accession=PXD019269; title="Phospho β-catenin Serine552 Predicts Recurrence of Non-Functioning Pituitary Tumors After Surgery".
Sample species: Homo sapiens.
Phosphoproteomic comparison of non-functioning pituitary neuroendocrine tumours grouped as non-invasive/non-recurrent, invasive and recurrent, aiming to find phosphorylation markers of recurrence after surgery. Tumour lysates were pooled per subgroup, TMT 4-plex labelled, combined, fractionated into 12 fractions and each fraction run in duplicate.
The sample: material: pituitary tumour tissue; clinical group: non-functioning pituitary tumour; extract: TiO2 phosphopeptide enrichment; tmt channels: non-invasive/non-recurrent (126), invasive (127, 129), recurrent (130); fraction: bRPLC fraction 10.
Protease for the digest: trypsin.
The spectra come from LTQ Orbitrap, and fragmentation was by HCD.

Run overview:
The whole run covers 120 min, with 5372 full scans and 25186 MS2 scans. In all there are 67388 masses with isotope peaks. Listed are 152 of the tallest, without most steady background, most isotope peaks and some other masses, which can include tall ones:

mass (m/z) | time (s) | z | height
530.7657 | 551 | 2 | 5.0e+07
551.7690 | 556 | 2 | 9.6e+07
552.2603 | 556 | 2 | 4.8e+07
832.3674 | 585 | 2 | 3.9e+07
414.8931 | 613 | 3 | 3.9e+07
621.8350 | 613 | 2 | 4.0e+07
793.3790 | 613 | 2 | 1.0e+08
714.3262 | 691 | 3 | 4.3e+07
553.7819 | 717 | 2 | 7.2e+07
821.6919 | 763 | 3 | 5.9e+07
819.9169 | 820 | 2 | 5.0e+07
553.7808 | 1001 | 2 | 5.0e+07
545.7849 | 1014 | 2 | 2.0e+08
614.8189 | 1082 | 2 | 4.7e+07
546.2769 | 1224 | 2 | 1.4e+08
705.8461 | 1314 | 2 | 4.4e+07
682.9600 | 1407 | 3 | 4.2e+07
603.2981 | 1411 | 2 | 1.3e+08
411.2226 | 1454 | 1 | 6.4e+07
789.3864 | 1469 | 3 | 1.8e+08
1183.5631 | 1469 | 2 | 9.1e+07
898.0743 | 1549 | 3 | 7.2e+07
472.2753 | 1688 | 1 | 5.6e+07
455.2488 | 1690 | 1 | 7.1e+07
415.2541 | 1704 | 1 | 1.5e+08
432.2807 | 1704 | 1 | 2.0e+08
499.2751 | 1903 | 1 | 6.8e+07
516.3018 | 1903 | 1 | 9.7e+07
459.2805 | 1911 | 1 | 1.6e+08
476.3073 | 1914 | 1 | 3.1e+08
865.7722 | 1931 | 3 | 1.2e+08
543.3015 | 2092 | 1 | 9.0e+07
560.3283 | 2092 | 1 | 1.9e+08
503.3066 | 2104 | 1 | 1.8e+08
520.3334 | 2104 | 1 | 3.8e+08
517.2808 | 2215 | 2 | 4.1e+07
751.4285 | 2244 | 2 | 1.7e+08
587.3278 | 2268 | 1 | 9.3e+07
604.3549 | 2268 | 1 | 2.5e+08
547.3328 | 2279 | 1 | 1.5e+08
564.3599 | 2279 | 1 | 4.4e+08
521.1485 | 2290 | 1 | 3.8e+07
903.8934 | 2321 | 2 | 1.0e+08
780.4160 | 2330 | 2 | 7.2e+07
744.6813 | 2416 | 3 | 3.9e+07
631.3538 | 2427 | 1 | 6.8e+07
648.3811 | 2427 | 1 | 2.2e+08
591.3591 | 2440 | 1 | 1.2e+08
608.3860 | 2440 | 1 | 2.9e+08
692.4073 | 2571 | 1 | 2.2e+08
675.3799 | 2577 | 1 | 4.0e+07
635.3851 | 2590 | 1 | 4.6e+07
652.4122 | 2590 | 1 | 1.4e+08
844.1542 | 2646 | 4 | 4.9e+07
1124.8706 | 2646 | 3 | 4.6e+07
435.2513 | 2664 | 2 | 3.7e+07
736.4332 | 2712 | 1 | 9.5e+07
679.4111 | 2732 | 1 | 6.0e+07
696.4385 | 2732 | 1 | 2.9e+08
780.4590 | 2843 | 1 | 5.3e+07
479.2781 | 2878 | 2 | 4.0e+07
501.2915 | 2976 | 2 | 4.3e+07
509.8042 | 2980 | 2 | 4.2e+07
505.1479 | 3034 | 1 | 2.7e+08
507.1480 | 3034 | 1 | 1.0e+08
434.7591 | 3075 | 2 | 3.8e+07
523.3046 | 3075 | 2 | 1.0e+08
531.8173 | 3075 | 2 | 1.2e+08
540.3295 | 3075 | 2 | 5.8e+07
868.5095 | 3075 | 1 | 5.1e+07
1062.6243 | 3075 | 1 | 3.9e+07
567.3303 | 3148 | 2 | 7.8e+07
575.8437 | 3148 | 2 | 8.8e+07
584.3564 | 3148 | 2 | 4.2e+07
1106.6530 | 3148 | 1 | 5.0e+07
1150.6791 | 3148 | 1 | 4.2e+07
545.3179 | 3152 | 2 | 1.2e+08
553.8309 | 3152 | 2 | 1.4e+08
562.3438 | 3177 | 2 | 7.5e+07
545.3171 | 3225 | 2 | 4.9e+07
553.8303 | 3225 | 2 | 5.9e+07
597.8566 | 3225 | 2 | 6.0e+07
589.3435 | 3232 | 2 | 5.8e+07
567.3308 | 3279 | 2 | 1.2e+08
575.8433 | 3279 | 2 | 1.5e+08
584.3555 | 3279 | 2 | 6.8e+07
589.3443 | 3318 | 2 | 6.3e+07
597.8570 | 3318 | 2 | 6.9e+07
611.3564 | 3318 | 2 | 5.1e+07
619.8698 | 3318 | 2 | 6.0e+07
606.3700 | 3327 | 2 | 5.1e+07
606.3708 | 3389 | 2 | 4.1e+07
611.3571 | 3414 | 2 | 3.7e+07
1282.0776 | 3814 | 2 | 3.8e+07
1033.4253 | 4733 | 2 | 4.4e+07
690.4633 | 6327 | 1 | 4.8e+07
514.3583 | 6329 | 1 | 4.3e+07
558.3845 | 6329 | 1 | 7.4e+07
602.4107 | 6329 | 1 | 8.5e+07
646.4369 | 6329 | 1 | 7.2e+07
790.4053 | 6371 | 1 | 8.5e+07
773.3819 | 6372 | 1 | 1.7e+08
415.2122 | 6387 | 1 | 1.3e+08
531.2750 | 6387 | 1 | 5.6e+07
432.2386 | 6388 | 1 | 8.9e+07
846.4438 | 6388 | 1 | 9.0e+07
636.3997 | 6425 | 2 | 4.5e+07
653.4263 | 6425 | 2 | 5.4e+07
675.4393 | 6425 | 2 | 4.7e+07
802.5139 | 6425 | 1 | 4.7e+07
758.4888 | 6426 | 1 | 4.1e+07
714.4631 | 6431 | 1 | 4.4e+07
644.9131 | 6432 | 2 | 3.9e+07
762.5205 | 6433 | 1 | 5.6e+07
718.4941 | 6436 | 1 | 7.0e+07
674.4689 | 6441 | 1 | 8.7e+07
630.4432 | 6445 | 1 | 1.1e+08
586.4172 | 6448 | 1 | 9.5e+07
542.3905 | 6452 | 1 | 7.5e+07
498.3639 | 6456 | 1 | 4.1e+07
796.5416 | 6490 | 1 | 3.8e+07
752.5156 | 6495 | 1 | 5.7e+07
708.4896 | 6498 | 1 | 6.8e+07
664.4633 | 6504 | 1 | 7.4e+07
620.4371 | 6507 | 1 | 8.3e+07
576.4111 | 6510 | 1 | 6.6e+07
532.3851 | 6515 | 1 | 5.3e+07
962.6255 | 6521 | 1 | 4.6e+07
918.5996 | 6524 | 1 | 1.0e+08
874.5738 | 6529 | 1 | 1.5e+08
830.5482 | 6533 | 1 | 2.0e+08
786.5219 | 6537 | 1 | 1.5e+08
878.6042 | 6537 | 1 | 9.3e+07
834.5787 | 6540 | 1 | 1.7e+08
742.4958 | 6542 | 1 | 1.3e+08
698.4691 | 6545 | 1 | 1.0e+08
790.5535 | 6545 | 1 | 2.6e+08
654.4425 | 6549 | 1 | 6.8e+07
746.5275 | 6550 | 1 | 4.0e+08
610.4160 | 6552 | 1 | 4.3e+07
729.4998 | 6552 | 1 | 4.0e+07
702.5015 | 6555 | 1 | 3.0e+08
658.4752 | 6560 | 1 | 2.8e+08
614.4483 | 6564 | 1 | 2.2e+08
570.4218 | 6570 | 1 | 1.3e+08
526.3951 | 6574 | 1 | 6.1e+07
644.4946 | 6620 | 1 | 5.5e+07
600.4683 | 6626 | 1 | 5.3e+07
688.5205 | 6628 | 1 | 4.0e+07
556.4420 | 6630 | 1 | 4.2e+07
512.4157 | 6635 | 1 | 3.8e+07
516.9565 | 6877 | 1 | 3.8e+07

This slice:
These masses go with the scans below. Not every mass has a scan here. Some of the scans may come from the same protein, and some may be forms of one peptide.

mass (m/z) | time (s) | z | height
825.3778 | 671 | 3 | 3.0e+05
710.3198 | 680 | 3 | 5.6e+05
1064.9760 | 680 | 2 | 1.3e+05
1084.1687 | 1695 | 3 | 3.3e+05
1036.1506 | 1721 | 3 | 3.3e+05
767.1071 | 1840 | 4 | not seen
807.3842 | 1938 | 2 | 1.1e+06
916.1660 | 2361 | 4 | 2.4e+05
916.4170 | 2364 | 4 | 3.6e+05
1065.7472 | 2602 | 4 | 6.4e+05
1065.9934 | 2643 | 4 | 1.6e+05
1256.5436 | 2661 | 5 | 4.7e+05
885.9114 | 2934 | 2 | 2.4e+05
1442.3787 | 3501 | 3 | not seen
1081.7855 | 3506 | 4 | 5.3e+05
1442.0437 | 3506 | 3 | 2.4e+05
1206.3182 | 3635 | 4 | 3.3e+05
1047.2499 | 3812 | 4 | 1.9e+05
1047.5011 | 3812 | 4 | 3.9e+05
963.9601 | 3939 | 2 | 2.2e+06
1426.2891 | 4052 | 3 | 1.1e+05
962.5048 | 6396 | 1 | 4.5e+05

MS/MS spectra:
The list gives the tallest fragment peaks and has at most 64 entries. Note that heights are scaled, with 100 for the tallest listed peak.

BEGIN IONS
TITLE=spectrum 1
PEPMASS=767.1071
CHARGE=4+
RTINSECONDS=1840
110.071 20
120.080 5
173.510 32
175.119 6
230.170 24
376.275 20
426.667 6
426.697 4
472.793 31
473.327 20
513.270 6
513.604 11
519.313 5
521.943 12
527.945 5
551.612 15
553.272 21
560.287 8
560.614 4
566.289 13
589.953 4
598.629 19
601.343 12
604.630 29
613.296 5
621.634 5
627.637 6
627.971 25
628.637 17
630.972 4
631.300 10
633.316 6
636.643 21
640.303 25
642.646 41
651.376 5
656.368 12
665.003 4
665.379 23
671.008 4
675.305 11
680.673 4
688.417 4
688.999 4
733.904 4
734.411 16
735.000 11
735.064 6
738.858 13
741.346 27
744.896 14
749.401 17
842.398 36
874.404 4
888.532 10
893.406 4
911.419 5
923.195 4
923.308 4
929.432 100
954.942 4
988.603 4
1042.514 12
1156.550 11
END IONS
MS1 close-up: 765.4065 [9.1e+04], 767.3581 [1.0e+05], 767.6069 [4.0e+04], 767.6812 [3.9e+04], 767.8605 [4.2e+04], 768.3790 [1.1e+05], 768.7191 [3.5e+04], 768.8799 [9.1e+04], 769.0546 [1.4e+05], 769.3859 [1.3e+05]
Peak annotations: 175.119 -> y1; 553.272 -> y5; 640.303 -> y6; 741.346 -> y7; 842.398 -> y8; 929.432 -> y9; 1042.514 -> y10; 1156.550 -> y11; 472.793 -> b4^2; 675.305 -> b13^3; 911.419 -> y9-18; 601.343 -> b7-98^2; 665.379 -> b8-98^2; 733.904 -> b9-98^2; 110.071 -> Imm-H; 120.080 -> Imm-F; 230.170 -> tag ion
Putative peptide: [+229.1629]-EIK[+229.1629]DSTS[+79.9663]QHDDDNISTTSGFSSR
Conf.: tentative
Lower-ranked matches: [+229.1629]-EIK[+229.1629]DS[+79.9663]TSQHDDDNISTTSGFSSR [doubtful]; [+229.1629]-EIK[+229.1629]DST[+79.9663]SQHDDDNISTTSGFSSR [doubtful]
Localization is not certain.
Source protein: Nuclear pore complex protein Nup153 (NUP153, P49790)

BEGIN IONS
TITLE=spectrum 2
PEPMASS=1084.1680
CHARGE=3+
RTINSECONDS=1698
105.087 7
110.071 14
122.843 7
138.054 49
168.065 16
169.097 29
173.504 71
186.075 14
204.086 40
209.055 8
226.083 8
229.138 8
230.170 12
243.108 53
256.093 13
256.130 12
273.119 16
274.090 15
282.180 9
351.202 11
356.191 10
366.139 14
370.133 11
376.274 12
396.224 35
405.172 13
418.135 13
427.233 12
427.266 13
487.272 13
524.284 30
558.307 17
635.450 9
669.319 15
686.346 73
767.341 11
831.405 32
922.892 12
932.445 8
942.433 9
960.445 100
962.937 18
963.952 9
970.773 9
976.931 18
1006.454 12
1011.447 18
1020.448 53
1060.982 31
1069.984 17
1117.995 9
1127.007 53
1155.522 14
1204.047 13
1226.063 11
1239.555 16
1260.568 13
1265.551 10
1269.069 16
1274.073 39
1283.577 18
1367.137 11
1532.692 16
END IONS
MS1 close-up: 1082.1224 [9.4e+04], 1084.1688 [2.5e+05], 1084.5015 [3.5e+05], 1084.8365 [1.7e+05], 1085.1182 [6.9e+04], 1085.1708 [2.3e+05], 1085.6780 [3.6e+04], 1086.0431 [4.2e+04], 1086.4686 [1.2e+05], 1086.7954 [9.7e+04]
Peak annotations: 405.172 -> y4; 686.346 -> y7; 487.272 -> b2; 558.307 -> b3; 831.405 -> b6; 960.445 -> b7; 1532.692 -> b13; 976.931 -> b17^2; 1020.448 -> b18^2; 1069.984 -> b19^2; 1127.007 -> b20^2; 1155.522 -> b21^2; 1204.047 -> b22^2; 1239.555 -> b23^2; 1367.137 -> b26^2; 273.119 -> y3-18; 669.319 -> y7-17; 942.433 -> b7-18; 1011.447 -> b18-18^2; 1060.982 -> b19-18^2; 1117.995 -> b20-18^2; 1274.073 -> b24-18^2; 932.445 -> a7; 169.097 -> int. PA; 243.108 -> int. NQ; 256.130 -> int. PAS; 282.180 -> int. PAL; 356.191 -> int. LNQ; 396.224 -> int. PALN; 524.284 -> int. PALNQ; 110.071 -> Imm-H; 230.170 -> tag ion
Putative peptide: [+229.1629]-EQAEGSEPTSGTEGPEHSVNGPASPALNQGS
Conf.: confident
Source protein: Receptor-type tyrosine-protein phosphatase C (PTPRC, P08575)

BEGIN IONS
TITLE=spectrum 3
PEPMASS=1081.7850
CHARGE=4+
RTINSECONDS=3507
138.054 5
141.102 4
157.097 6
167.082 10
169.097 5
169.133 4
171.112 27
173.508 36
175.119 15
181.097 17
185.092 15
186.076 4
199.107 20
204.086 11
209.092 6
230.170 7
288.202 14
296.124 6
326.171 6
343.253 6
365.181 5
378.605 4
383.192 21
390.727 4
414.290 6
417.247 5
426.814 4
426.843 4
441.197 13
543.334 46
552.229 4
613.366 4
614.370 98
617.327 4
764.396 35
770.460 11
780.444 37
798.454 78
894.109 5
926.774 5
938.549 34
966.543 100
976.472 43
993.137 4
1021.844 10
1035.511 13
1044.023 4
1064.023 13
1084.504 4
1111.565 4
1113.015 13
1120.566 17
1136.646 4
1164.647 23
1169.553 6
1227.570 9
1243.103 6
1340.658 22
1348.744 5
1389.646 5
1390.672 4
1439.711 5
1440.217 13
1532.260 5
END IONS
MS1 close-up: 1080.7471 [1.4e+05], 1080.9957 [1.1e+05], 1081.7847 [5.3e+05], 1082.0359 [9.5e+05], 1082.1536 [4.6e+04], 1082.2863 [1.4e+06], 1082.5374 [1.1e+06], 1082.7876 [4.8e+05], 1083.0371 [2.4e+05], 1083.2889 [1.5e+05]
Peak annotations: 175.119 -> y1; 288.202 -> y2; 417.247 -> y3; 617.327 -> y5; 764.396 -> y6; 976.472 -> y8; 1084.504 -> y19^2; 1113.015 -> y20^2; 1169.553 -> y21^2; 1389.646 -> y25^2; 926.774 -> y25^3; 343.253 -> b1; 414.290 -> b2; 543.334 -> b3; 614.370 -> b4; 798.454 -> b6; 966.543 -> b8; 1164.647 -> b10; 1035.511 -> y19-98^2; 1064.023 -> y20-98^2; 1120.566 -> y21-98^2; 1340.658 -> y25-98^2; 1439.711 -> y27-98^2; 780.444 -> b6-18; 770.460 -> a6; 938.549 -> a8; 1136.646 -> a10; 141.102 -> int. AP-28; 157.097 -> int. PS-28; 167.082 -> int. PS-18; 169.097 -> int. AP; 171.112 -> int. LG; 181.097 -> int. PT-18; 185.092 -> int. PS; 199.107 -> int. PT; 326.171 -> int. PVE; 383.192 -> int. PTPS; 441.197 -> int. PVED; 230.170 -> tag ion; 1440.217 -> y27-98^2+i
Putative peptide: [+229.1629]-LAEAPSPAPTPSPTPVEDLGPQTSTSPGRLS[+79.9663]PDFAEELR
Conf.: tentative
Lower-ranked matches: [+229.1629]-LAEAPSPAPTPSPTPVEDLGPQTSTS[+79.9663]PGRLSPDFAEELR [doubtful]; [+229.1629]-LAEAPSPAPTPSPTPVEDLGPQTS[+79.9663]TSPGRLSPDFAEELR [doubtful]
Localization is not certain.
Source protein: Isoform 1 of Protein scribble homolog (SCRIB, Q14160-1) (or a close relative)

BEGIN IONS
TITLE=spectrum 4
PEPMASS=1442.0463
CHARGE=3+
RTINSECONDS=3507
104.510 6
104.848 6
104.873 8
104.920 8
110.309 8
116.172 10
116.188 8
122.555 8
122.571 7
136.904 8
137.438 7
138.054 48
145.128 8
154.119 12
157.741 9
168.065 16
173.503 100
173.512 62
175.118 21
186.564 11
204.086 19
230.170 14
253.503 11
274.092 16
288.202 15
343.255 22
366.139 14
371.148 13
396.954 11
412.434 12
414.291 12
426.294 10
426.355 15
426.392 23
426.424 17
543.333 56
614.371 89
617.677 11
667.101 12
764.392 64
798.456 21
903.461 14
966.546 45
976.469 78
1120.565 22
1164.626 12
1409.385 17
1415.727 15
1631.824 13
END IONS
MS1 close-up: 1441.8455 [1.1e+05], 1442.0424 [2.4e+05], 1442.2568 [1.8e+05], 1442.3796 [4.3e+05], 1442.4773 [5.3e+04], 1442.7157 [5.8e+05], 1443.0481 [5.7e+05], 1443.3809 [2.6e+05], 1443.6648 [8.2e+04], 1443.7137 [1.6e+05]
Peak annotations: 175.118 -> y1; 288.202 -> y2; 764.392 -> y6; 976.469 -> y8; 343.255 -> b1; 414.291 -> b2; 543.333 -> b3; 614.371 -> b4; 798.456 -> b6; 966.546 -> b8; 1120.565 -> y21-98^2; 1409.385 -> precursor-98^3; 230.170 -> tag ion
Putative peptide: [+229.1629]-LAEAPSPAPTPSPTPVEDLGPQTSTSPGRLS[+79.9663]PDFAEELR
Conf.: tentative
Lower-ranked matches: [+229.1629]-LAEAPSPAPTPSPTPVEDLGPQTSTS[+79.9663]PGRLSPDFAEELR [doubtful]; [+229.1629]-LAEAPSPAPTPSPTPVEDLGPQTS[+79.9663]TSPGRLSPDFAEELR [doubtful]
Localization is not certain.
Source protein: Isoform 1 of Protein scribble homolog (SCRIB, Q14160-1) (or a close relative), if the peptide is right

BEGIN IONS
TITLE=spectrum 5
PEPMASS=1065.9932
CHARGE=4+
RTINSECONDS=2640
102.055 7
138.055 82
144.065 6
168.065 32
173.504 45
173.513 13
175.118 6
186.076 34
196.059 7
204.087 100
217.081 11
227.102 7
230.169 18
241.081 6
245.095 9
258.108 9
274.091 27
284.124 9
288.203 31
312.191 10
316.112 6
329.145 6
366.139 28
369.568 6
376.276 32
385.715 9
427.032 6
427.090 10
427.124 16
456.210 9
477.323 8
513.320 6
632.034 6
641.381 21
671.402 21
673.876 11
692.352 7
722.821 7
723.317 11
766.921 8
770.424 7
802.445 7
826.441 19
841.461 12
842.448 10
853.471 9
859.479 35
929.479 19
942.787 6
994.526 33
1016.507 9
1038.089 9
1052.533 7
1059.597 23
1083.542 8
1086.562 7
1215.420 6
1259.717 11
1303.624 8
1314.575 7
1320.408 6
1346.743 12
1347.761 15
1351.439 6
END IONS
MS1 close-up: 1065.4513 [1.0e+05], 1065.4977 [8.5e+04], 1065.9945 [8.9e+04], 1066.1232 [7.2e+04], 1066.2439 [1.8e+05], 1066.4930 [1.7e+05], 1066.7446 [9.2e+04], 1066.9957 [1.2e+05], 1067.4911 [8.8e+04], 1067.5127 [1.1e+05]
Peak annotations: 376.276 -> y1; 477.323 -> y2; 671.402 -> y4; 859.479 -> y6; 1059.597 -> y8; 1259.717 -> y10; 1346.743 -> y11; 673.876 -> y11^2; 766.921 -> y13^2; 802.445 -> y14^2; 994.526 -> y18^2; 513.320 -> b3; 641.381 -> b4; 770.424 -> b5; 841.461 -> b6; 1086.562 -> b9; 842.448 -> y6-17; 284.124 -> int. DPA; 329.145 -> int. QEA; 427.124 -> int. SSAT[+79.9663]; 456.210 -> int. PADTA; 102.055 -> Imm-E; 230.169 -> tag ion
Putative peptide: [+229.1629]-SPVQEASSAT[+79.9663]DTDTN[+0.9840]SQEDPADTASVSSLSLSTGHTK[+229.1629]
Conf.: tentative
Lower-ranked matches: [+229.1629]-SPVQEASSAT[+79.9663]DTDTNSQ[+0.9840]EDPADTASVSSLSLSTGHTK[+229.1629] [doubtful]; [+229.1629]-SPVQEASSATDTDTNS[+79.9663]QEDPADTASVSSLSLSTGHTK[+229.1629] picked at isotope +1 [doubtful]
Source protein: Protein FAM91A1 (FAM91A1, Q658Y4), if the peptide is right

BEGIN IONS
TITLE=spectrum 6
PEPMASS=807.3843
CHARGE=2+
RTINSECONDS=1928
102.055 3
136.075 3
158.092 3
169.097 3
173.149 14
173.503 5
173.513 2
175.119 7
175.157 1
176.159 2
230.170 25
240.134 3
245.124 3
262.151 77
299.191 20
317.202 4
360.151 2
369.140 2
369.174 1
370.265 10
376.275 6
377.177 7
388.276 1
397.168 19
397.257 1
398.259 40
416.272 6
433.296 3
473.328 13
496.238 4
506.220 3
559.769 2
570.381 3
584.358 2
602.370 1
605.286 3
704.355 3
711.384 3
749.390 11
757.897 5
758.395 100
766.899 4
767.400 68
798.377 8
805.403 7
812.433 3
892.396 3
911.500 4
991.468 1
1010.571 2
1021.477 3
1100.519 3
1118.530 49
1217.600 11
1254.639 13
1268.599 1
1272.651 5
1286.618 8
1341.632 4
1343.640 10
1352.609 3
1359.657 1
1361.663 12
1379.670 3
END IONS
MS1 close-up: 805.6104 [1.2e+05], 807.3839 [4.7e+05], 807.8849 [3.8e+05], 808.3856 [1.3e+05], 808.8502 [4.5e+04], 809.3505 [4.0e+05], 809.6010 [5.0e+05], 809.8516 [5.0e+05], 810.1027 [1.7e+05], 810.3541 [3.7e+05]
Peak annotations: 175.119 -> y1; 262.151 -> y2; 377.177 -> y3; 506.220 -> y4; 605.286 -> y5; 704.355 -> y6; 805.403 -> y7; 1021.477 -> y9; 1118.530 -> y10; 559.769 -> y10^2; 1217.600 -> y11; 397.168 -> b1; 496.238 -> b2; 1352.609 -> b10; 158.092 -> y1-17; 245.124 -> y2-17; 360.151 -> y3-17; 1100.519 -> y10-18; 398.259 -> b2-98; 711.384 -> b5-98; 812.433 -> b6-98; 892.396 -> b6-18; 911.500 -> b7-98; 991.468 -> b7-18; 1010.571 -> b8-98; 1254.639 -> b10-98; 369.174 -> a1; 758.395 -> precursor-98^2; 798.377 -> precursor-18^2; 102.055 -> Imm-E; 230.170 -> tag ion
Putative peptide: [+229.1629]-S[+79.9663]VPSETVVEDSR
Conf.: confident
Source protein: Microtubule-associated protein 2 (MAP2, P11137)

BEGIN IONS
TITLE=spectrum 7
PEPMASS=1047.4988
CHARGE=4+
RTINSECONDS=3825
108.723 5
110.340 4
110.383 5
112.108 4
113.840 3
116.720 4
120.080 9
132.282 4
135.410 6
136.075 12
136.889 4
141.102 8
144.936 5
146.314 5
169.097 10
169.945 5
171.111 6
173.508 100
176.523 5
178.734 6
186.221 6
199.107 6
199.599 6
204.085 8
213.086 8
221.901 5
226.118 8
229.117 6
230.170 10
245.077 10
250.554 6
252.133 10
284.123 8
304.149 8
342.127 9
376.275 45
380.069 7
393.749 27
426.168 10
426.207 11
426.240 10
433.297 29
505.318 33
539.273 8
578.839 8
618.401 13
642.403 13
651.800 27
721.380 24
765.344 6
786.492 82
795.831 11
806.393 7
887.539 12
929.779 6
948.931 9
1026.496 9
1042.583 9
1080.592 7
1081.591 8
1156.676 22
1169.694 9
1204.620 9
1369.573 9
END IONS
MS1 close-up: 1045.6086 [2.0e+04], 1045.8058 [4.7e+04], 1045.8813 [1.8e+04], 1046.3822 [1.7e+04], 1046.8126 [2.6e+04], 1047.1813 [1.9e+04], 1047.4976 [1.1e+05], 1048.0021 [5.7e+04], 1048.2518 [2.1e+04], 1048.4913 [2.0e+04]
Peak annotations: 376.275 -> y1; 505.318 -> y2; 618.401 -> y3; 786.492 -> y5; 393.749 -> y5^2; 887.539 -> y6; 1156.676 -> y9; 578.839 -> y9^2; 539.273 -> b3; 651.800 -> b10^2; 721.380 -> b5-98; 1204.620 -> b10-98; 141.102 -> int. PA-28; 169.097 -> int. PA; 171.111 -> int. TP-28; 199.107 -> int. TP; 229.117 -> int. DL; 245.077 -> int. DE; 136.075 -> Imm-Y; 230.170 -> tag ion
Putative peptide: [+229.1629]-GHDLS[+79.9663]PLASDILTNTSGSM[+15.9949]DEGDDYLPATTPALEK[+229.1629] picked at isotope +1
Conf.: tentative
Lower-ranked matches: [+229.1629]-GHDLS[+79.9663]PLASDILTN[+0.9840]TSGSM[+15.9949]DEGDDYLPATTPALEK[+229.1629] [doubtful]
The extra dalton could be deamidation or an isotope peak.
Source protein: Microtubule-associated protein 2 (MAP2, P11137)

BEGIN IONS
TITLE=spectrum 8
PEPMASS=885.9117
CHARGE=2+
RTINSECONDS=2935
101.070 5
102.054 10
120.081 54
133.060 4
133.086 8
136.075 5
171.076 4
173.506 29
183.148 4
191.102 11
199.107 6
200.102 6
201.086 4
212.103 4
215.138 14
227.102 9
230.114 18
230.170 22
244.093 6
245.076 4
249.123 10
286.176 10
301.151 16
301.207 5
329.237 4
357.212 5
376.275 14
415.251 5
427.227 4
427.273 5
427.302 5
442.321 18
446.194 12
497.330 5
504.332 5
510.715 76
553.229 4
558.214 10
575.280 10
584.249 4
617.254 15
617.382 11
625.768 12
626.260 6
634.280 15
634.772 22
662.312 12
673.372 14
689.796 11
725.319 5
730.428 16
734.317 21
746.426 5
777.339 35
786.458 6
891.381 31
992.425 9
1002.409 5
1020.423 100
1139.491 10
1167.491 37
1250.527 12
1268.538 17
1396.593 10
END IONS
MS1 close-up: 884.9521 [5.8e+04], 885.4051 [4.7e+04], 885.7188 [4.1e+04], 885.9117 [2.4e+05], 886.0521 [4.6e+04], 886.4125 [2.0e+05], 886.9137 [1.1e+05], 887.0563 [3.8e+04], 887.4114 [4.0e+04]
Peak annotations: 191.102 -> y2; 301.207 -> b1; 415.251 -> b2; 575.280 -> b3; 662.312 -> b4; 777.339 -> b5; 891.381 -> b6; 1020.423 -> b7; 1167.491 -> b8; 1268.538 -> b9; 1396.593 -> b10; 286.176 -> y3-18; 357.212 -> y4-18; 1002.409 -> b7-18; 1250.527 -> b9-18; 992.425 -> a7; 1139.491 -> a8; 200.102 -> int. QA; 212.103 -> int. TQ-18; 215.138 -> int. LT; 230.114 -> int. TQ; 244.093 -> int. NE; 249.123 -> int. FT; 301.151 -> int. TQA; 101.070 -> Imm-Q; 102.054 -> Imm-E; 120.081 -> Imm-F; 230.170 -> tag ion
Putative peptide: [+229.1629]-ANC[+57.0215]SDNEFTQALTA
Conf.: confident
Source protein: MICOS complex subunit MIC60 (IMMT, Q16891)

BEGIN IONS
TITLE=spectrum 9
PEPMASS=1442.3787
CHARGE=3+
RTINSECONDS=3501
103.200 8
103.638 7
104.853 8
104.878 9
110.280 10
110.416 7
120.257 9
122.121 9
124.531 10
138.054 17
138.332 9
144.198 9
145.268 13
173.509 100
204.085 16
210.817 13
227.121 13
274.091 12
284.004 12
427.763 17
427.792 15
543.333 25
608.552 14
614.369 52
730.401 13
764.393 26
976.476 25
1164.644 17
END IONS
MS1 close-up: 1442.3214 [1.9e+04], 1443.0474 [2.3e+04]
Peak annotations: 764.393 -> y6; 976.476 -> y8; 543.333 -> b3; 614.369 -> b4; 1164.644 -> b10
Putative peptide: [+229.1629]-LAEAPSPAPTPSPTPVEDLGPQTSTSPGRLS[+79.9663]PDFAEELR picked at isotope +1
Conf.: doubtful
Lower-ranked matches: [+229.1629]-LAEAPSPAPTPS[+79.9663]PTPVEDLGPQTSTSPGRLSPDFAEELR picked at isotope +1 [doubtful]; [+229.1629]-LAEAPSPAPTPSPTPVEDLGPQTSTS[+79.9663]PGRLSPDFAEELR picked at isotope +1 [doubtful]; [+229.1629]-LAEAPSPAPTPSPT[+79.9663]PVEDLGPQTSTSPGRLSPDFAEELR picked at isotope +1 [doubtful]
Localization is not certain.
Source protein: Isoform 1 of Protein scribble homolog (SCRIB, Q14160-1) (or a close relative), if the peptide is right

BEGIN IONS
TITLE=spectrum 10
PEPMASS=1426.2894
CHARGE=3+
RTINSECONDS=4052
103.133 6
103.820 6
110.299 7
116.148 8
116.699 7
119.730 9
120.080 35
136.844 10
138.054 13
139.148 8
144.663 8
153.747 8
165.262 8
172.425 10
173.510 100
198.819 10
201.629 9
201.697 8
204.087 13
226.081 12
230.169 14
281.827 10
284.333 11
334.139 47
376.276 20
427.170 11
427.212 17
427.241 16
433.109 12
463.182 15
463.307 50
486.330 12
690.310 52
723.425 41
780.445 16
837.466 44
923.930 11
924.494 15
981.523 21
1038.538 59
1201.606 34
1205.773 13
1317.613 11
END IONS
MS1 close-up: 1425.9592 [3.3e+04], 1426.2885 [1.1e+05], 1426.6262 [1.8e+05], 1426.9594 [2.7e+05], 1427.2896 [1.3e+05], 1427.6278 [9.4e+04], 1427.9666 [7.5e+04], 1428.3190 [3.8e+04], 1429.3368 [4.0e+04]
Peak annotations: 376.276 -> y1; 463.307 -> y2; 723.425 -> y4; 780.445 -> y5; 837.466 -> y6; 924.494 -> y7; 981.523 -> y8; 1038.538 -> y9; 1201.606 -> y10; 334.139 -> b3; 463.182 -> b4; 690.310 -> b6; 120.080 -> Imm-F; 230.169 -> tag ion
Putative peptide: [+42.0106]-SGFENLNTDFYQTSYSIDDQSQQSYDYGGSGGPYSK[+229.1629]
Conf.: fairly confident
Source protein: Protein YIPF5 (YIPF5, Q969M3)

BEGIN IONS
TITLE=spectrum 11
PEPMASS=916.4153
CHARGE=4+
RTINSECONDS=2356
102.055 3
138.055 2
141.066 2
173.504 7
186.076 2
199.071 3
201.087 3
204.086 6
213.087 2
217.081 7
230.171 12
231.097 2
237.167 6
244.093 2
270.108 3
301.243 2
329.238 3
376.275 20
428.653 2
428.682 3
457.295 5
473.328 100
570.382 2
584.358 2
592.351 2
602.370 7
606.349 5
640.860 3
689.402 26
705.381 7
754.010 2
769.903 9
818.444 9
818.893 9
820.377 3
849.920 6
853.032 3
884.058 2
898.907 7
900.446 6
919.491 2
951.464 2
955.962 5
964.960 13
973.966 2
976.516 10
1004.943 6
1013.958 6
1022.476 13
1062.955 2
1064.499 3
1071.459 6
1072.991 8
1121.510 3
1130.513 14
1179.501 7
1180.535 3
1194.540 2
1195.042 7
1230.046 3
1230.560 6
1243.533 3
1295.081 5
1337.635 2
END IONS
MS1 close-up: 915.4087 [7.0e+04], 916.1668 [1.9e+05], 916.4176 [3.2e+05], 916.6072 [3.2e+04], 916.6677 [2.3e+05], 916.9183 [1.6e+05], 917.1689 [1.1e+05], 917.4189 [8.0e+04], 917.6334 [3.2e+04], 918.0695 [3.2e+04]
Peak annotations: 376.275 -> y1; 473.328 -> y2; 237.167 -> y2^2; 602.370 -> y3; 689.402 -> y4; 818.444 -> y5; 919.491 -> y6; 976.516 -> y7; 329.238 -> b1; 457.295 -> b2; 570.382 -> b3; 606.349 -> b8^2; 818.893 -> b11^2; 898.907 -> b12^2; 1013.958 -> b14^2; 1071.459 -> b15^2; 1179.501 -> b17^2; 1243.533 -> b18^2; 584.358 -> y3-18; 640.860 -> b9-98^2; 705.381 -> b10-98^2; 769.903 -> b11-98^2; 849.920 -> b12-98^2; 900.446 -> b13-98^2; 964.960 -> b14-98^2; 1004.943 -> b14-18^2; 1022.476 -> b15-98^2; 1062.955 -> b15-17^2; 1072.991 -> b16-98^2; 1130.513 -> b17-98^2; 1194.540 -> b18-98^2; 301.243 -> a1; 199.071 -> int. DT-18; 201.087 -> int. AE; 213.087 -> int. TE-18; 217.081 -> int. DT; 231.097 -> int. TE; 244.093 -> int. NE; 102.055 -> Imm-E; 230.171 -> tag ion; 1195.042 -> b18-98^2+i
Putative peptide: [+229.1629]-VQILERNES[+79.9663]EEC[+57.0215]TEDTDQAEGTESEPK[+229.1629] picked at isotope +1
Conf.: fairly confident
Lower-ranked matches: [+229.1629]-VQILERNES[+79.9663]EEC[+57.0215]TEDTDQ[+0.9840]AEGTESEPK[+229.1629] [doubtful]
The extra dalton could be deamidation or an isotope peak.
Source protein: Zinc finger and BTB domain-containing protein 20 (ZBTB20, Q9HC78)

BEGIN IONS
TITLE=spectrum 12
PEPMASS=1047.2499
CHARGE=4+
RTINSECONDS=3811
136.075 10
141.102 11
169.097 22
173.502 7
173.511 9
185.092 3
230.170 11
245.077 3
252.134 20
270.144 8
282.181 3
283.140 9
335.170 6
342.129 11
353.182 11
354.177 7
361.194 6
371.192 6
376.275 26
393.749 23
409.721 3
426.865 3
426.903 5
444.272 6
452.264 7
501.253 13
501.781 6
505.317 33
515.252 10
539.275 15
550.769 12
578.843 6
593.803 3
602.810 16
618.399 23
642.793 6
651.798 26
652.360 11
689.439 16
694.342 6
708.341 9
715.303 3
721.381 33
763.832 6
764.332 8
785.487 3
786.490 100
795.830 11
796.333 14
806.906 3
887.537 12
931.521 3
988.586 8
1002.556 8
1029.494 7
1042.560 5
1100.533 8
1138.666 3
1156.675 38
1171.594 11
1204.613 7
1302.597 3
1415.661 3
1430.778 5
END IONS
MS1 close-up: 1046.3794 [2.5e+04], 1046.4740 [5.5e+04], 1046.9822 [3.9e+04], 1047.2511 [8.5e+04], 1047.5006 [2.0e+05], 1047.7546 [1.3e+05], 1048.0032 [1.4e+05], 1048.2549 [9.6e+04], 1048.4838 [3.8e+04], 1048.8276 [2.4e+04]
Peak annotations: 376.275 -> y1; 505.317 -> y2; 618.399 -> y3; 689.439 -> y4; 786.490 -> y5; 393.749 -> y5^2; 887.537 -> y6; 444.272 -> y6^2; 988.586 -> y7; 1156.675 -> y9; 578.843 -> y9^2; 539.275 -> b3; 270.144 -> b3^2; 652.360 -> b4; 1029.494 -> b7; 515.252 -> b7^2; 1100.533 -> b8; 550.769 -> b8^2; 1302.597 -> b10; 651.798 -> b10^2; 1415.661 -> b11; 708.341 -> b11^2; 1138.666 -> y9-18; 721.381 -> b5-98; 361.194 -> b5-98^2; 409.721 -> b6-98^2; 931.521 -> b7-98; 1002.556 -> b8-98; 501.781 -> b8-98^2; 1204.613 -> b10-98; 602.810 -> b10-98^2; 642.793 -> b10-18^2; 1430.778 -> b12-98; 141.102 -> int. PA-28; 169.097 -> int. PA; 245.077 -> int. DE; 282.181 -> int. PLA; 371.192 -> int. PATT; 136.075 -> Imm-Y; 230.170 -> tag ion
Putative peptide: [+229.1629]-GHDLS[+79.9663]PLASDILTNTSGSM[+15.9949]DEGDDYLPATTPALEK[+229.1629]
Conf.: confident
Source protein: Microtubule-associated protein 2 (MAP2, P11137)

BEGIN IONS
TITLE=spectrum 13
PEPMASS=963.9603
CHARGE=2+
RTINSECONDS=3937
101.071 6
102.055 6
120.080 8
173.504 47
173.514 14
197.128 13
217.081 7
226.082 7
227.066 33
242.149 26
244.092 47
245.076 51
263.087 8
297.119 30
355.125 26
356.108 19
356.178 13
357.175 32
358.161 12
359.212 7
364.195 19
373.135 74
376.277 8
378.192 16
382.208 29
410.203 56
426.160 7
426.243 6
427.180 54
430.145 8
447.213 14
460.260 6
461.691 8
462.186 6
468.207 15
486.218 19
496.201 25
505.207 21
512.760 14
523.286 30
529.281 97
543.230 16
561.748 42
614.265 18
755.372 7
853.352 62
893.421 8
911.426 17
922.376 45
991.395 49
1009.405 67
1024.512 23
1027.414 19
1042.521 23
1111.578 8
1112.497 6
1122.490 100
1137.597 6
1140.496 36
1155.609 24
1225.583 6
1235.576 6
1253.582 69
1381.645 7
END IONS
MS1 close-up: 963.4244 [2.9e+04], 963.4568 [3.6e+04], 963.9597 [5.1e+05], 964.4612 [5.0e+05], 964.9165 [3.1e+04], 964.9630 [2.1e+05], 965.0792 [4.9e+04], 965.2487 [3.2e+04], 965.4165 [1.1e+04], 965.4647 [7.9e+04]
Peak annotations: 359.212 -> b1; 460.260 -> b2; 853.352 -> b5; 1027.414 -> b7; 1140.496 -> b8; 1253.582 -> b9; 1381.645 -> b10; 529.281 -> b3-98; 755.372 -> b5-98; 922.376 -> b6-18; 1009.405 -> b7-18; 1042.521 -> b8-98; 1122.490 -> b8-18; 1155.609 -> b9-98; 1235.576 -> b9-18; 1225.583 -> a9; 355.125 -> int. QDE-18; 357.175 -> int. IQD; 358.161 -> int. DEI; 373.135 -> int. QDE; 486.218 -> int. IQDE; 101.071 -> Imm-Q; 102.055 -> Imm-E
Putative peptide: [+229.1629]-ETS[+79.9663]PESSLIQDEIAV
Conf.: confident
Source protein: Microtubule-associated protein 2 (MAP2, P11137)

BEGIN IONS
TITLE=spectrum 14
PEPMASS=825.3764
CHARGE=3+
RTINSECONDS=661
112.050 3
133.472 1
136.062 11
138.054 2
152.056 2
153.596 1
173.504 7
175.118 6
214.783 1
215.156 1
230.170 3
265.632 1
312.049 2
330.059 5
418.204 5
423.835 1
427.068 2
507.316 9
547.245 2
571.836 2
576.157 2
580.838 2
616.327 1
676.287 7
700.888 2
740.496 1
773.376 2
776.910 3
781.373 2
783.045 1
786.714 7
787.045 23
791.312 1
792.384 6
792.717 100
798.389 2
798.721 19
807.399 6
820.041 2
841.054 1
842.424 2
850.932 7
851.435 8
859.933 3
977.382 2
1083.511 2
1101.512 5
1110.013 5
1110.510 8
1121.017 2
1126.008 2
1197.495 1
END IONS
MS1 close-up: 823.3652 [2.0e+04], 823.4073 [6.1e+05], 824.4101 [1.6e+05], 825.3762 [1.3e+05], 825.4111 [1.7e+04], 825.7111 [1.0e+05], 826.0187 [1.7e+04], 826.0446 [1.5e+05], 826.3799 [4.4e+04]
Peak annotations: 175.118 -> y1; 418.204 -> y4; 547.245 -> y5; 676.287 -> y6; 791.312 -> y7; 977.382 -> y9; 507.316 -> b6-98^2; 571.836 -> b7-98^2; 850.932 -> b12-98^2; 1101.512 -> b17-98^2; 792.717 -> precursor-98^3; 230.170 -> tag ion; 851.435 -> b12-98^2+i
Putative peptide: [+229.1629]-RK[+229.1629]GSGS[+79.9663]EQEGEDEEGGER
Conf.: leaning
Lower-ranked matches: [+229.1629]-RK[+229.1629]GS[+79.9663]GSEQEGEDEEGGER [doubtful]
Localization is not certain.
Source protein: RNA polymerase-associated protein CTR9 homolog (CTR9, Q6PD62)

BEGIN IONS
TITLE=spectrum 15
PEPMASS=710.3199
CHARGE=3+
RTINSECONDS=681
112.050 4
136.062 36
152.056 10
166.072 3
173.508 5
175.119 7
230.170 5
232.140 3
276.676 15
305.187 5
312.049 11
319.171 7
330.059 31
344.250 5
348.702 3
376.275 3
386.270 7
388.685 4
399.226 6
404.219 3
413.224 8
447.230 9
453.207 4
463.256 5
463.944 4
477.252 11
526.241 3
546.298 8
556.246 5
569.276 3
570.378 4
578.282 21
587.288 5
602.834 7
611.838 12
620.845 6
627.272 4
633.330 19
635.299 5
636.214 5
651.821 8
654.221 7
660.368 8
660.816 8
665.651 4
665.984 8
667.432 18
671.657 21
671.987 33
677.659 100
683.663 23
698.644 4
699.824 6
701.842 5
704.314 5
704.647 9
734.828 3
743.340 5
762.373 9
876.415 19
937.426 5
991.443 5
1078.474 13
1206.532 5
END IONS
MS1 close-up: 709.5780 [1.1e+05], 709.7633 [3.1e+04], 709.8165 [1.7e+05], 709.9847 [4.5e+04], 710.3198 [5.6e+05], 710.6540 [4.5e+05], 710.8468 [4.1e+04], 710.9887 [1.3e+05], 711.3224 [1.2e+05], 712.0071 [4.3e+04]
Peak annotations: 175.119 -> y1; 232.140 -> y2; 319.171 -> y3; 447.230 -> y4; 546.298 -> y5; 633.330 -> y6; 762.373 -> y7; 876.415 -> y8; 991.443 -> y9; 1078.474 -> y10; 1206.532 -> y11; 386.270 -> b1; 526.241 -> b7^2; 627.272 -> b9^2; 276.676 -> b3-98^2; 305.187 -> b4-98^2; 348.702 -> b5-98^2; 388.685 -> b5-18^2; 413.224 -> b6-98^2; 453.207 -> b6-18^2; 477.252 -> b7-98^2; 578.282 -> b9-98^2; 635.299 -> b10-98^2; 699.824 -> b11-98^2; 743.340 -> b12-98^2; 677.659 -> precursor-98^3; 704.314 -> precursor-18^3; 704.647 -> precursor-17^3; 230.170 -> tag ion
Putative peptide: [+229.1629]-RPS[+79.9663]GSEQSDNESVQSGR
Conf.: confident
Source protein: RNA polymerase-associated protein CTR9 homolog (CTR9, Q6PD62)

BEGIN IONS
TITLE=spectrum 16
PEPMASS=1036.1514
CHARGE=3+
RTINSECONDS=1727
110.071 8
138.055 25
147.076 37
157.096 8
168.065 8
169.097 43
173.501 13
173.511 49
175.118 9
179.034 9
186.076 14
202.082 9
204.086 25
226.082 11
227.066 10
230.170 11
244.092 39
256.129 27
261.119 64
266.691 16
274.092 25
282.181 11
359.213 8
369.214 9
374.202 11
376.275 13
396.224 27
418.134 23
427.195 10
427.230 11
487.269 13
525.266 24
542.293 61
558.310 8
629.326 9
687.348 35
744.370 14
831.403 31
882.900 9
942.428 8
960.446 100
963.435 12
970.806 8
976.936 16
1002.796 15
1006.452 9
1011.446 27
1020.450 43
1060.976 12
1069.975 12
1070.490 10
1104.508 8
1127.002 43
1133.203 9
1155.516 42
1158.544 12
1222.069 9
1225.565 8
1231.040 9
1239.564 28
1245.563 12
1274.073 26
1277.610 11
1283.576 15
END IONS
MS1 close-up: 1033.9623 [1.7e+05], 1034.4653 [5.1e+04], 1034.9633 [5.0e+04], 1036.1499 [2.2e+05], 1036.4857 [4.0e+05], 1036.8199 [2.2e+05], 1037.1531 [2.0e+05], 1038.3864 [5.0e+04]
Against scan 2, this peptide measures about 144.05 Da lighter. Recurring here: scan 2's b6, b7, b17^2, b18^2, b19^2, b20^2, b21^2 and b23^2. Shifted by that mass: scan 2's y4 to 261.119 (y2 here), y7 to 542.293 (y5 here).
Peak annotations: 147.076 -> y1; 261.119 -> y2; 374.202 -> y3; 542.293 -> y5; 629.326 -> y6; 359.213 -> b1; 487.269 -> b2; 558.310 -> b3; 687.348 -> b4; 744.370 -> b5; 831.403 -> b6; 960.446 -> b7; 1158.544 -> b9; 1245.563 -> b10; 976.936 -> b17^2; 1020.450 -> b18^2; 1069.975 -> b19^2; 1127.002 -> b20^2; 1155.516 -> b21^2; 1239.564 -> b23^2; 244.092 -> y2-17; 427.230 -> y4-18; 525.266 -> y5-17; 942.428 -> b7-18; 1011.446 -> b18-18^2; 1060.976 -> b19-18^2; 1231.040 -> b23-17^2; 1274.073 -> b24-18^2; 169.097 -> int. PA; 256.129 -> int. PAS; 282.181 -> int. PAL; 369.214 -> int. SPAL; 396.224 -> int. PALN; 110.071 -> Imm-H; 230.170 -> tag ion
Putative peptide: [+229.1629]-EQAEGSEPTSGTEGPEHSVNGPASPALNQ
Conf.: confident
Source protein: Receptor-type tyrosine-protein phosphatase C (PTPRC, P08575)

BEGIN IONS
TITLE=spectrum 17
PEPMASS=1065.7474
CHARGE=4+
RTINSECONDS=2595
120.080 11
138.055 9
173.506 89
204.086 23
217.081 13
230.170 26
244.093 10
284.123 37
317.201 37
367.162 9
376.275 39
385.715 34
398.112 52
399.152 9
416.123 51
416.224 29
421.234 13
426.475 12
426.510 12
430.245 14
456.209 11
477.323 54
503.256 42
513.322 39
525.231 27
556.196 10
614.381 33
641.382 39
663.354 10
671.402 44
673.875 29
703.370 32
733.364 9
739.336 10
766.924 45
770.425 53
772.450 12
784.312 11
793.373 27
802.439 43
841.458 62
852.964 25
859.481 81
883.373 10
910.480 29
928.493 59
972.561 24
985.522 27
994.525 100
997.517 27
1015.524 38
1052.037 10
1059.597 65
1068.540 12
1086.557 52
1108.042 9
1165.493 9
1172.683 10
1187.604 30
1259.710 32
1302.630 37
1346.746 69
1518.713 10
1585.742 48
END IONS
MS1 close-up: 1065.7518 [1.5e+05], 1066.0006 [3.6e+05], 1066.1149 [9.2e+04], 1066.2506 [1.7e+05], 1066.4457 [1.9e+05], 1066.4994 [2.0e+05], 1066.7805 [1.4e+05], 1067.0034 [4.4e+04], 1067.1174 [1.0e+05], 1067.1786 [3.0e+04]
Peak annotations: 376.275 -> y1; 477.323 -> y2; 614.381 -> y3; 671.402 -> y4; 772.450 -> y5; 859.481 -> y6; 430.245 -> y6^2; 972.561 -> y7; 1059.597 -> y8; 1172.683 -> y9; 1259.710 -> y10; 1346.746 -> y11; 673.875 -> y11^2; 766.924 -> y13^2; 802.439 -> y14^2; 852.964 -> y15^2; 910.480 -> y16^2; 994.525 -> y18^2; 663.354 -> y18^3; 1052.037 -> y19^2; 317.201 -> b1; 513.322 -> b3; 641.382 -> b4; 770.425 -> b5; 841.458 -> b6; 928.493 -> b7; 1015.524 -> b8; 1086.557 -> b9; 1187.604 -> b10; 1302.630 -> b11; 1518.713 -> b13; 421.234 -> y6-18^2; 985.522 -> y18-18^2; 1108.042 -> y20-17^2; 997.517 -> b8-18; 1068.540 -> b9-18; 217.081 -> int. TD; 284.123 -> int. DPA; 399.152 -> int. DPAD; 456.209 -> int. PADTA; 230.170 -> tag ion
Putative peptide: [+229.1629]-SPVQEASSATDTDTNS[+79.9663]QEDPADTASVSSLSLSTGHTK[+229.1629]
Conf.: leaning
Lower-ranked matches: [+229.1629]-SPVQEASSATDTDT[+79.9663]NSQEDPADTASVSSLSLSTGHTK[+229.1629] [doubtful]
Localization is not certain.
Source protein: Protein FAM91A1 (FAM91A1, Q658Y4)

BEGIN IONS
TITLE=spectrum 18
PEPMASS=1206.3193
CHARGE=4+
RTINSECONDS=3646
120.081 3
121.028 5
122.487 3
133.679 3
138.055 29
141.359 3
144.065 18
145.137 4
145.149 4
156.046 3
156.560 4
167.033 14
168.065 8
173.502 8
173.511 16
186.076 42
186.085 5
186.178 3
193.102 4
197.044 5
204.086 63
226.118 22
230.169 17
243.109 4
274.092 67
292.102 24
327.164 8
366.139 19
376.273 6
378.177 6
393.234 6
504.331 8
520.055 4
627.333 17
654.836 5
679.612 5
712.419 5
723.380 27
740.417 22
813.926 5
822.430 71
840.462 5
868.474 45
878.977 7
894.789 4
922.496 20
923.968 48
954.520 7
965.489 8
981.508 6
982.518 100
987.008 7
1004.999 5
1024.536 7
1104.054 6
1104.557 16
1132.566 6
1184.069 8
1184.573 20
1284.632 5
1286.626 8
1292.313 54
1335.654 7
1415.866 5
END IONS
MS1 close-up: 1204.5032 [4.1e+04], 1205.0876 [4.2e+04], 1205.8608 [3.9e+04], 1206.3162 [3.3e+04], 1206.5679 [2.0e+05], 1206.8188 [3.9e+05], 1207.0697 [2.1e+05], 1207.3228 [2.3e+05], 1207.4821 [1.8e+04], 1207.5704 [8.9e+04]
Peak annotations: 376.273 -> y1; 504.331 -> y2; 723.380 -> y10^2; 822.430 -> y12^2; 878.977 -> y13^2; 922.496 -> y14^2; 987.008 -> y15^2; 1104.054 -> y17^2; 1184.069 -> y18^2; 1132.566 -> y27^3; 393.234 -> b1; 627.333 -> b3; 740.417 -> b4; 868.474 -> b5; 982.518 -> b6; 813.926 -> y12-17^2; 965.489 -> b6-17; 712.419 -> a4; 954.520 -> a6; 138.055 -> HexNAc fragment; 144.065 -> HexNAc fragment; 168.065 -> HexNAc-2H2O; 186.076 -> HexNAc-H2O; 204.086 -> HexNAc; 274.092 -> NeuAc-H2O; 292.102 -> NeuAc; 366.139 -> HexHexNAc; 1292.313 -> Y0^3; 226.118 -> int. PQ; 243.109 -> int. QN; 327.164 -> int. PQT; 120.081 -> Imm-F; 230.169 -> tag ion; 1184.573 -> y18^2+i
Putative peptide: [+229.1629]-YSFLQNPQTSLC[+57.0215]FSESIPTPSNREETQQK[+229.1629] + O-linked sugar of composition HexNAc1Hex1NeuAc2 (+947.323 Da) (site open)
Conf.: fairly confident
Source protein: Somatotropin (GH1, P01241)

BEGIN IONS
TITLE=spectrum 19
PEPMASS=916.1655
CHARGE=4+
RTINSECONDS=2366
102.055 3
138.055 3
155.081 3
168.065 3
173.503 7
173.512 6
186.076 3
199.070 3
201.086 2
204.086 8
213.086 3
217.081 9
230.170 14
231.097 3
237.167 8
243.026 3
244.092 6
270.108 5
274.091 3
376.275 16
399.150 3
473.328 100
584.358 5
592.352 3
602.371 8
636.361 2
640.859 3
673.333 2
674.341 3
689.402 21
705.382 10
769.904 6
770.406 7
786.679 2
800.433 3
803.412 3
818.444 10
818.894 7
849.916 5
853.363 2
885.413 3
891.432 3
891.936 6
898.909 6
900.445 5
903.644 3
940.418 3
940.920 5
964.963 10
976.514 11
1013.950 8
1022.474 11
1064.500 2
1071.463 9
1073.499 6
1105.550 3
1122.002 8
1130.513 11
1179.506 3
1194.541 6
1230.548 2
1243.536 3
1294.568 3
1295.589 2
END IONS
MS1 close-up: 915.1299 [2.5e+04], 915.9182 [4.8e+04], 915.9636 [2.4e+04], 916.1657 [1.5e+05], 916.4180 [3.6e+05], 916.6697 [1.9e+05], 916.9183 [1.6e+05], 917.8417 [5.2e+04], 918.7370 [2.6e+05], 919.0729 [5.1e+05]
Peak annotations: 376.275 -> y1; 473.328 -> y2; 237.167 -> y2^2; 602.371 -> y3; 689.402 -> y4; 818.444 -> y5; 976.514 -> y7; 1105.550 -> y8; 818.894 -> b11^2; 898.909 -> b12^2; 1013.950 -> b14^2; 1071.463 -> b15^2; 1179.506 -> b17^2; 1243.536 -> b18^2; 584.358 -> y3-18; 800.433 -> y5-18; 640.859 -> b9-98^2; 705.382 -> b10-98^2; 769.904 -> b11-98^2; 849.916 -> b12-98^2; 900.445 -> b13-98^2; 940.418 -> b13-18^2; 940.920 -> b13-17^2; 964.963 -> b14-98^2; 1022.474 -> b15-98^2; 1130.513 -> b17-98^2; 1194.541 -> b18-98^2; 199.070 -> int. DT-18; 201.086 -> int. AE; 213.086 -> int. TE-18; 217.081 -> int. DT; 231.097 -> int. TE; 244.092 -> int. NE; 102.055 -> Imm-E; 230.170 -> tag ion; 770.406 -> b11-98^2+i
Putative peptide: [+229.1629]-VQILERNES[+79.9663]EEC[+57.0215]TEDTDQAEGTESEPK[+229.1629]
Conf.: confident
Source protein: Zinc finger and BTB domain-containing protein 20 (ZBTB20, Q9HC78)

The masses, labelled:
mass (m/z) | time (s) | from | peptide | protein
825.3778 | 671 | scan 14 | [+229.1629]-RK[+229.1629]GSGS[+79.9663]EQEGEDEEGGER (site uncertain) | CTR9
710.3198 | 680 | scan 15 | [+229.1629]-RPS[+79.9663]GSEQSDNESVQSGR | CTR9
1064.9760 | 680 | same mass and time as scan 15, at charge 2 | [+229.1629]-RPS[+79.9663]GSEQSDNESVQSGR | CTR9
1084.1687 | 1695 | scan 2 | [+229.1629]-EQAEGSEPTSGTEGPEHSVNGPASPALNQGS | PTPRC
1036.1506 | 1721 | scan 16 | [+229.1629]-EQAEGSEPTSGTEGPEHSVNGPASPALNQ | PTPRC
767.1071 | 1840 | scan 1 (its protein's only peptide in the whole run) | [+229.1629]-EIK[+229.1629]DSTS[+79.9663]QHDDDNISTTSGFSSR (site uncertain) | NUP153 (rests on one peptide)
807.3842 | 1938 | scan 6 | [+229.1629]-S[+79.9663]VPSETVVEDSR | MAP2
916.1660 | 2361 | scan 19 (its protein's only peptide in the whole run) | [+229.1629]-VQILERNES[+79.9663]EEC[+57.0215]TEDTDQAEGTESEPK[+229.1629] | ZBTB20 (rests on one peptide)
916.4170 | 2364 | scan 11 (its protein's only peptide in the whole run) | [+229.1629]-VQILERNES[+79.9663]EEC[+57.0215]TEDTDQAEGTESEPK[+229.1629] picked at isotope +1 | ZBTB20 (rests on one peptide)
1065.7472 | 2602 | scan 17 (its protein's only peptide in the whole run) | [+229.1629]-SPVQEASSATDTDTNS[+79.9663]QEDPADTASVSSLSLSTGHTK[+229.1629] (site uncertain) | FAM91A1 (rests on one peptide)
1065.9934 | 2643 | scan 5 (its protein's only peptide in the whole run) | [+229.1629]-SPVQEASSAT[+79.9663]DTDTN[+0.9840]SQEDPADTASVSSLSLSTGHTK[+229.1629] (uncertain) | FAM91A1, if the peptide is right (rests on one peptide)
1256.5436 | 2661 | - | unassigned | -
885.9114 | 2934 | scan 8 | [+229.1629]-ANC[+57.0215]SDNEFTQALTA | IMMT
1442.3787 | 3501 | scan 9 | [+229.1629]-LAEAPSPAPTPSPTPVEDLGPQTSTSPGRLS[+79.9663]PDFAEELR picked at isotope +1 (only a guess) | SCRIB (or a close relative), if the peptide is right
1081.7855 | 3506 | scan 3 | [+229.1629]-LAEAPSPAPTPSPTPVEDLGPQTSTSPGRLS[+79.9663]PDFAEELR (site uncertain) | SCRIB (or a close relative)
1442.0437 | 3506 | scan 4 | [+229.1629]-LAEAPSPAPTPSPTPVEDLGPQTSTSPGRLS[+79.9663]PDFAEELR (uncertain) | SCRIB (or a close relative), if the peptide is right
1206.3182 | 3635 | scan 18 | [+229.1629]-YSFLQNPQTSLC[+57.0215]FSESIPTPSNREETQQK[+229.1629] with O-linked sugar of composition HexNAc1Hex1NeuAc2 (+947.323 Da) (unlocalised) | GH1
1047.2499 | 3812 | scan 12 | [+229.1629]-GHDLS[+79.9663]PLASDILTNTSGSM[+15.9949]DEGDDYLPATTPALEK[+229.1629] | MAP2
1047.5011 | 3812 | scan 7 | [+229.1629]-GHDLS[+79.9663]PLASDILTNTSGSM[+15.9949]DEGDDYLPATTPALEK[+229.1629] picked at isotope +1 (uncertain) | MAP2
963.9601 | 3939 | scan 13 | [+229.1629]-ETS[+79.9663]PESSLIQDEIAV | MAP2
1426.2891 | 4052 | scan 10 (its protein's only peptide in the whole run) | [+42.0106]-SGFENLNTDFYQTSYSIDDQSQQSYDYGGSGGPYSK[+229.1629] | YIPF5 (rests on one peptide)
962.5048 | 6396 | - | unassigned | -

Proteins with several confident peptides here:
- Scans 2 and 16: 2 peptides of Receptor-type tyrosine-protein phosphatase C (PTPRC, P08575). These scans cover residues 1276-1306 of its 1306 residues.
- Scans 6, 7, 12 and 13: 3 peptides of Microtubule-associated protein 2 (MAP2, P11137). These scans cover residues 721-755, 833-844 and 1153-1167 of its 1827 residues.
- Scans 14 and 15: 2 peptides of RNA polymerase-associated protein CTR9 homolog (CTR9, Q6PD62). These scans cover residues 938-955 and 1095-1111 of its 1173 residues.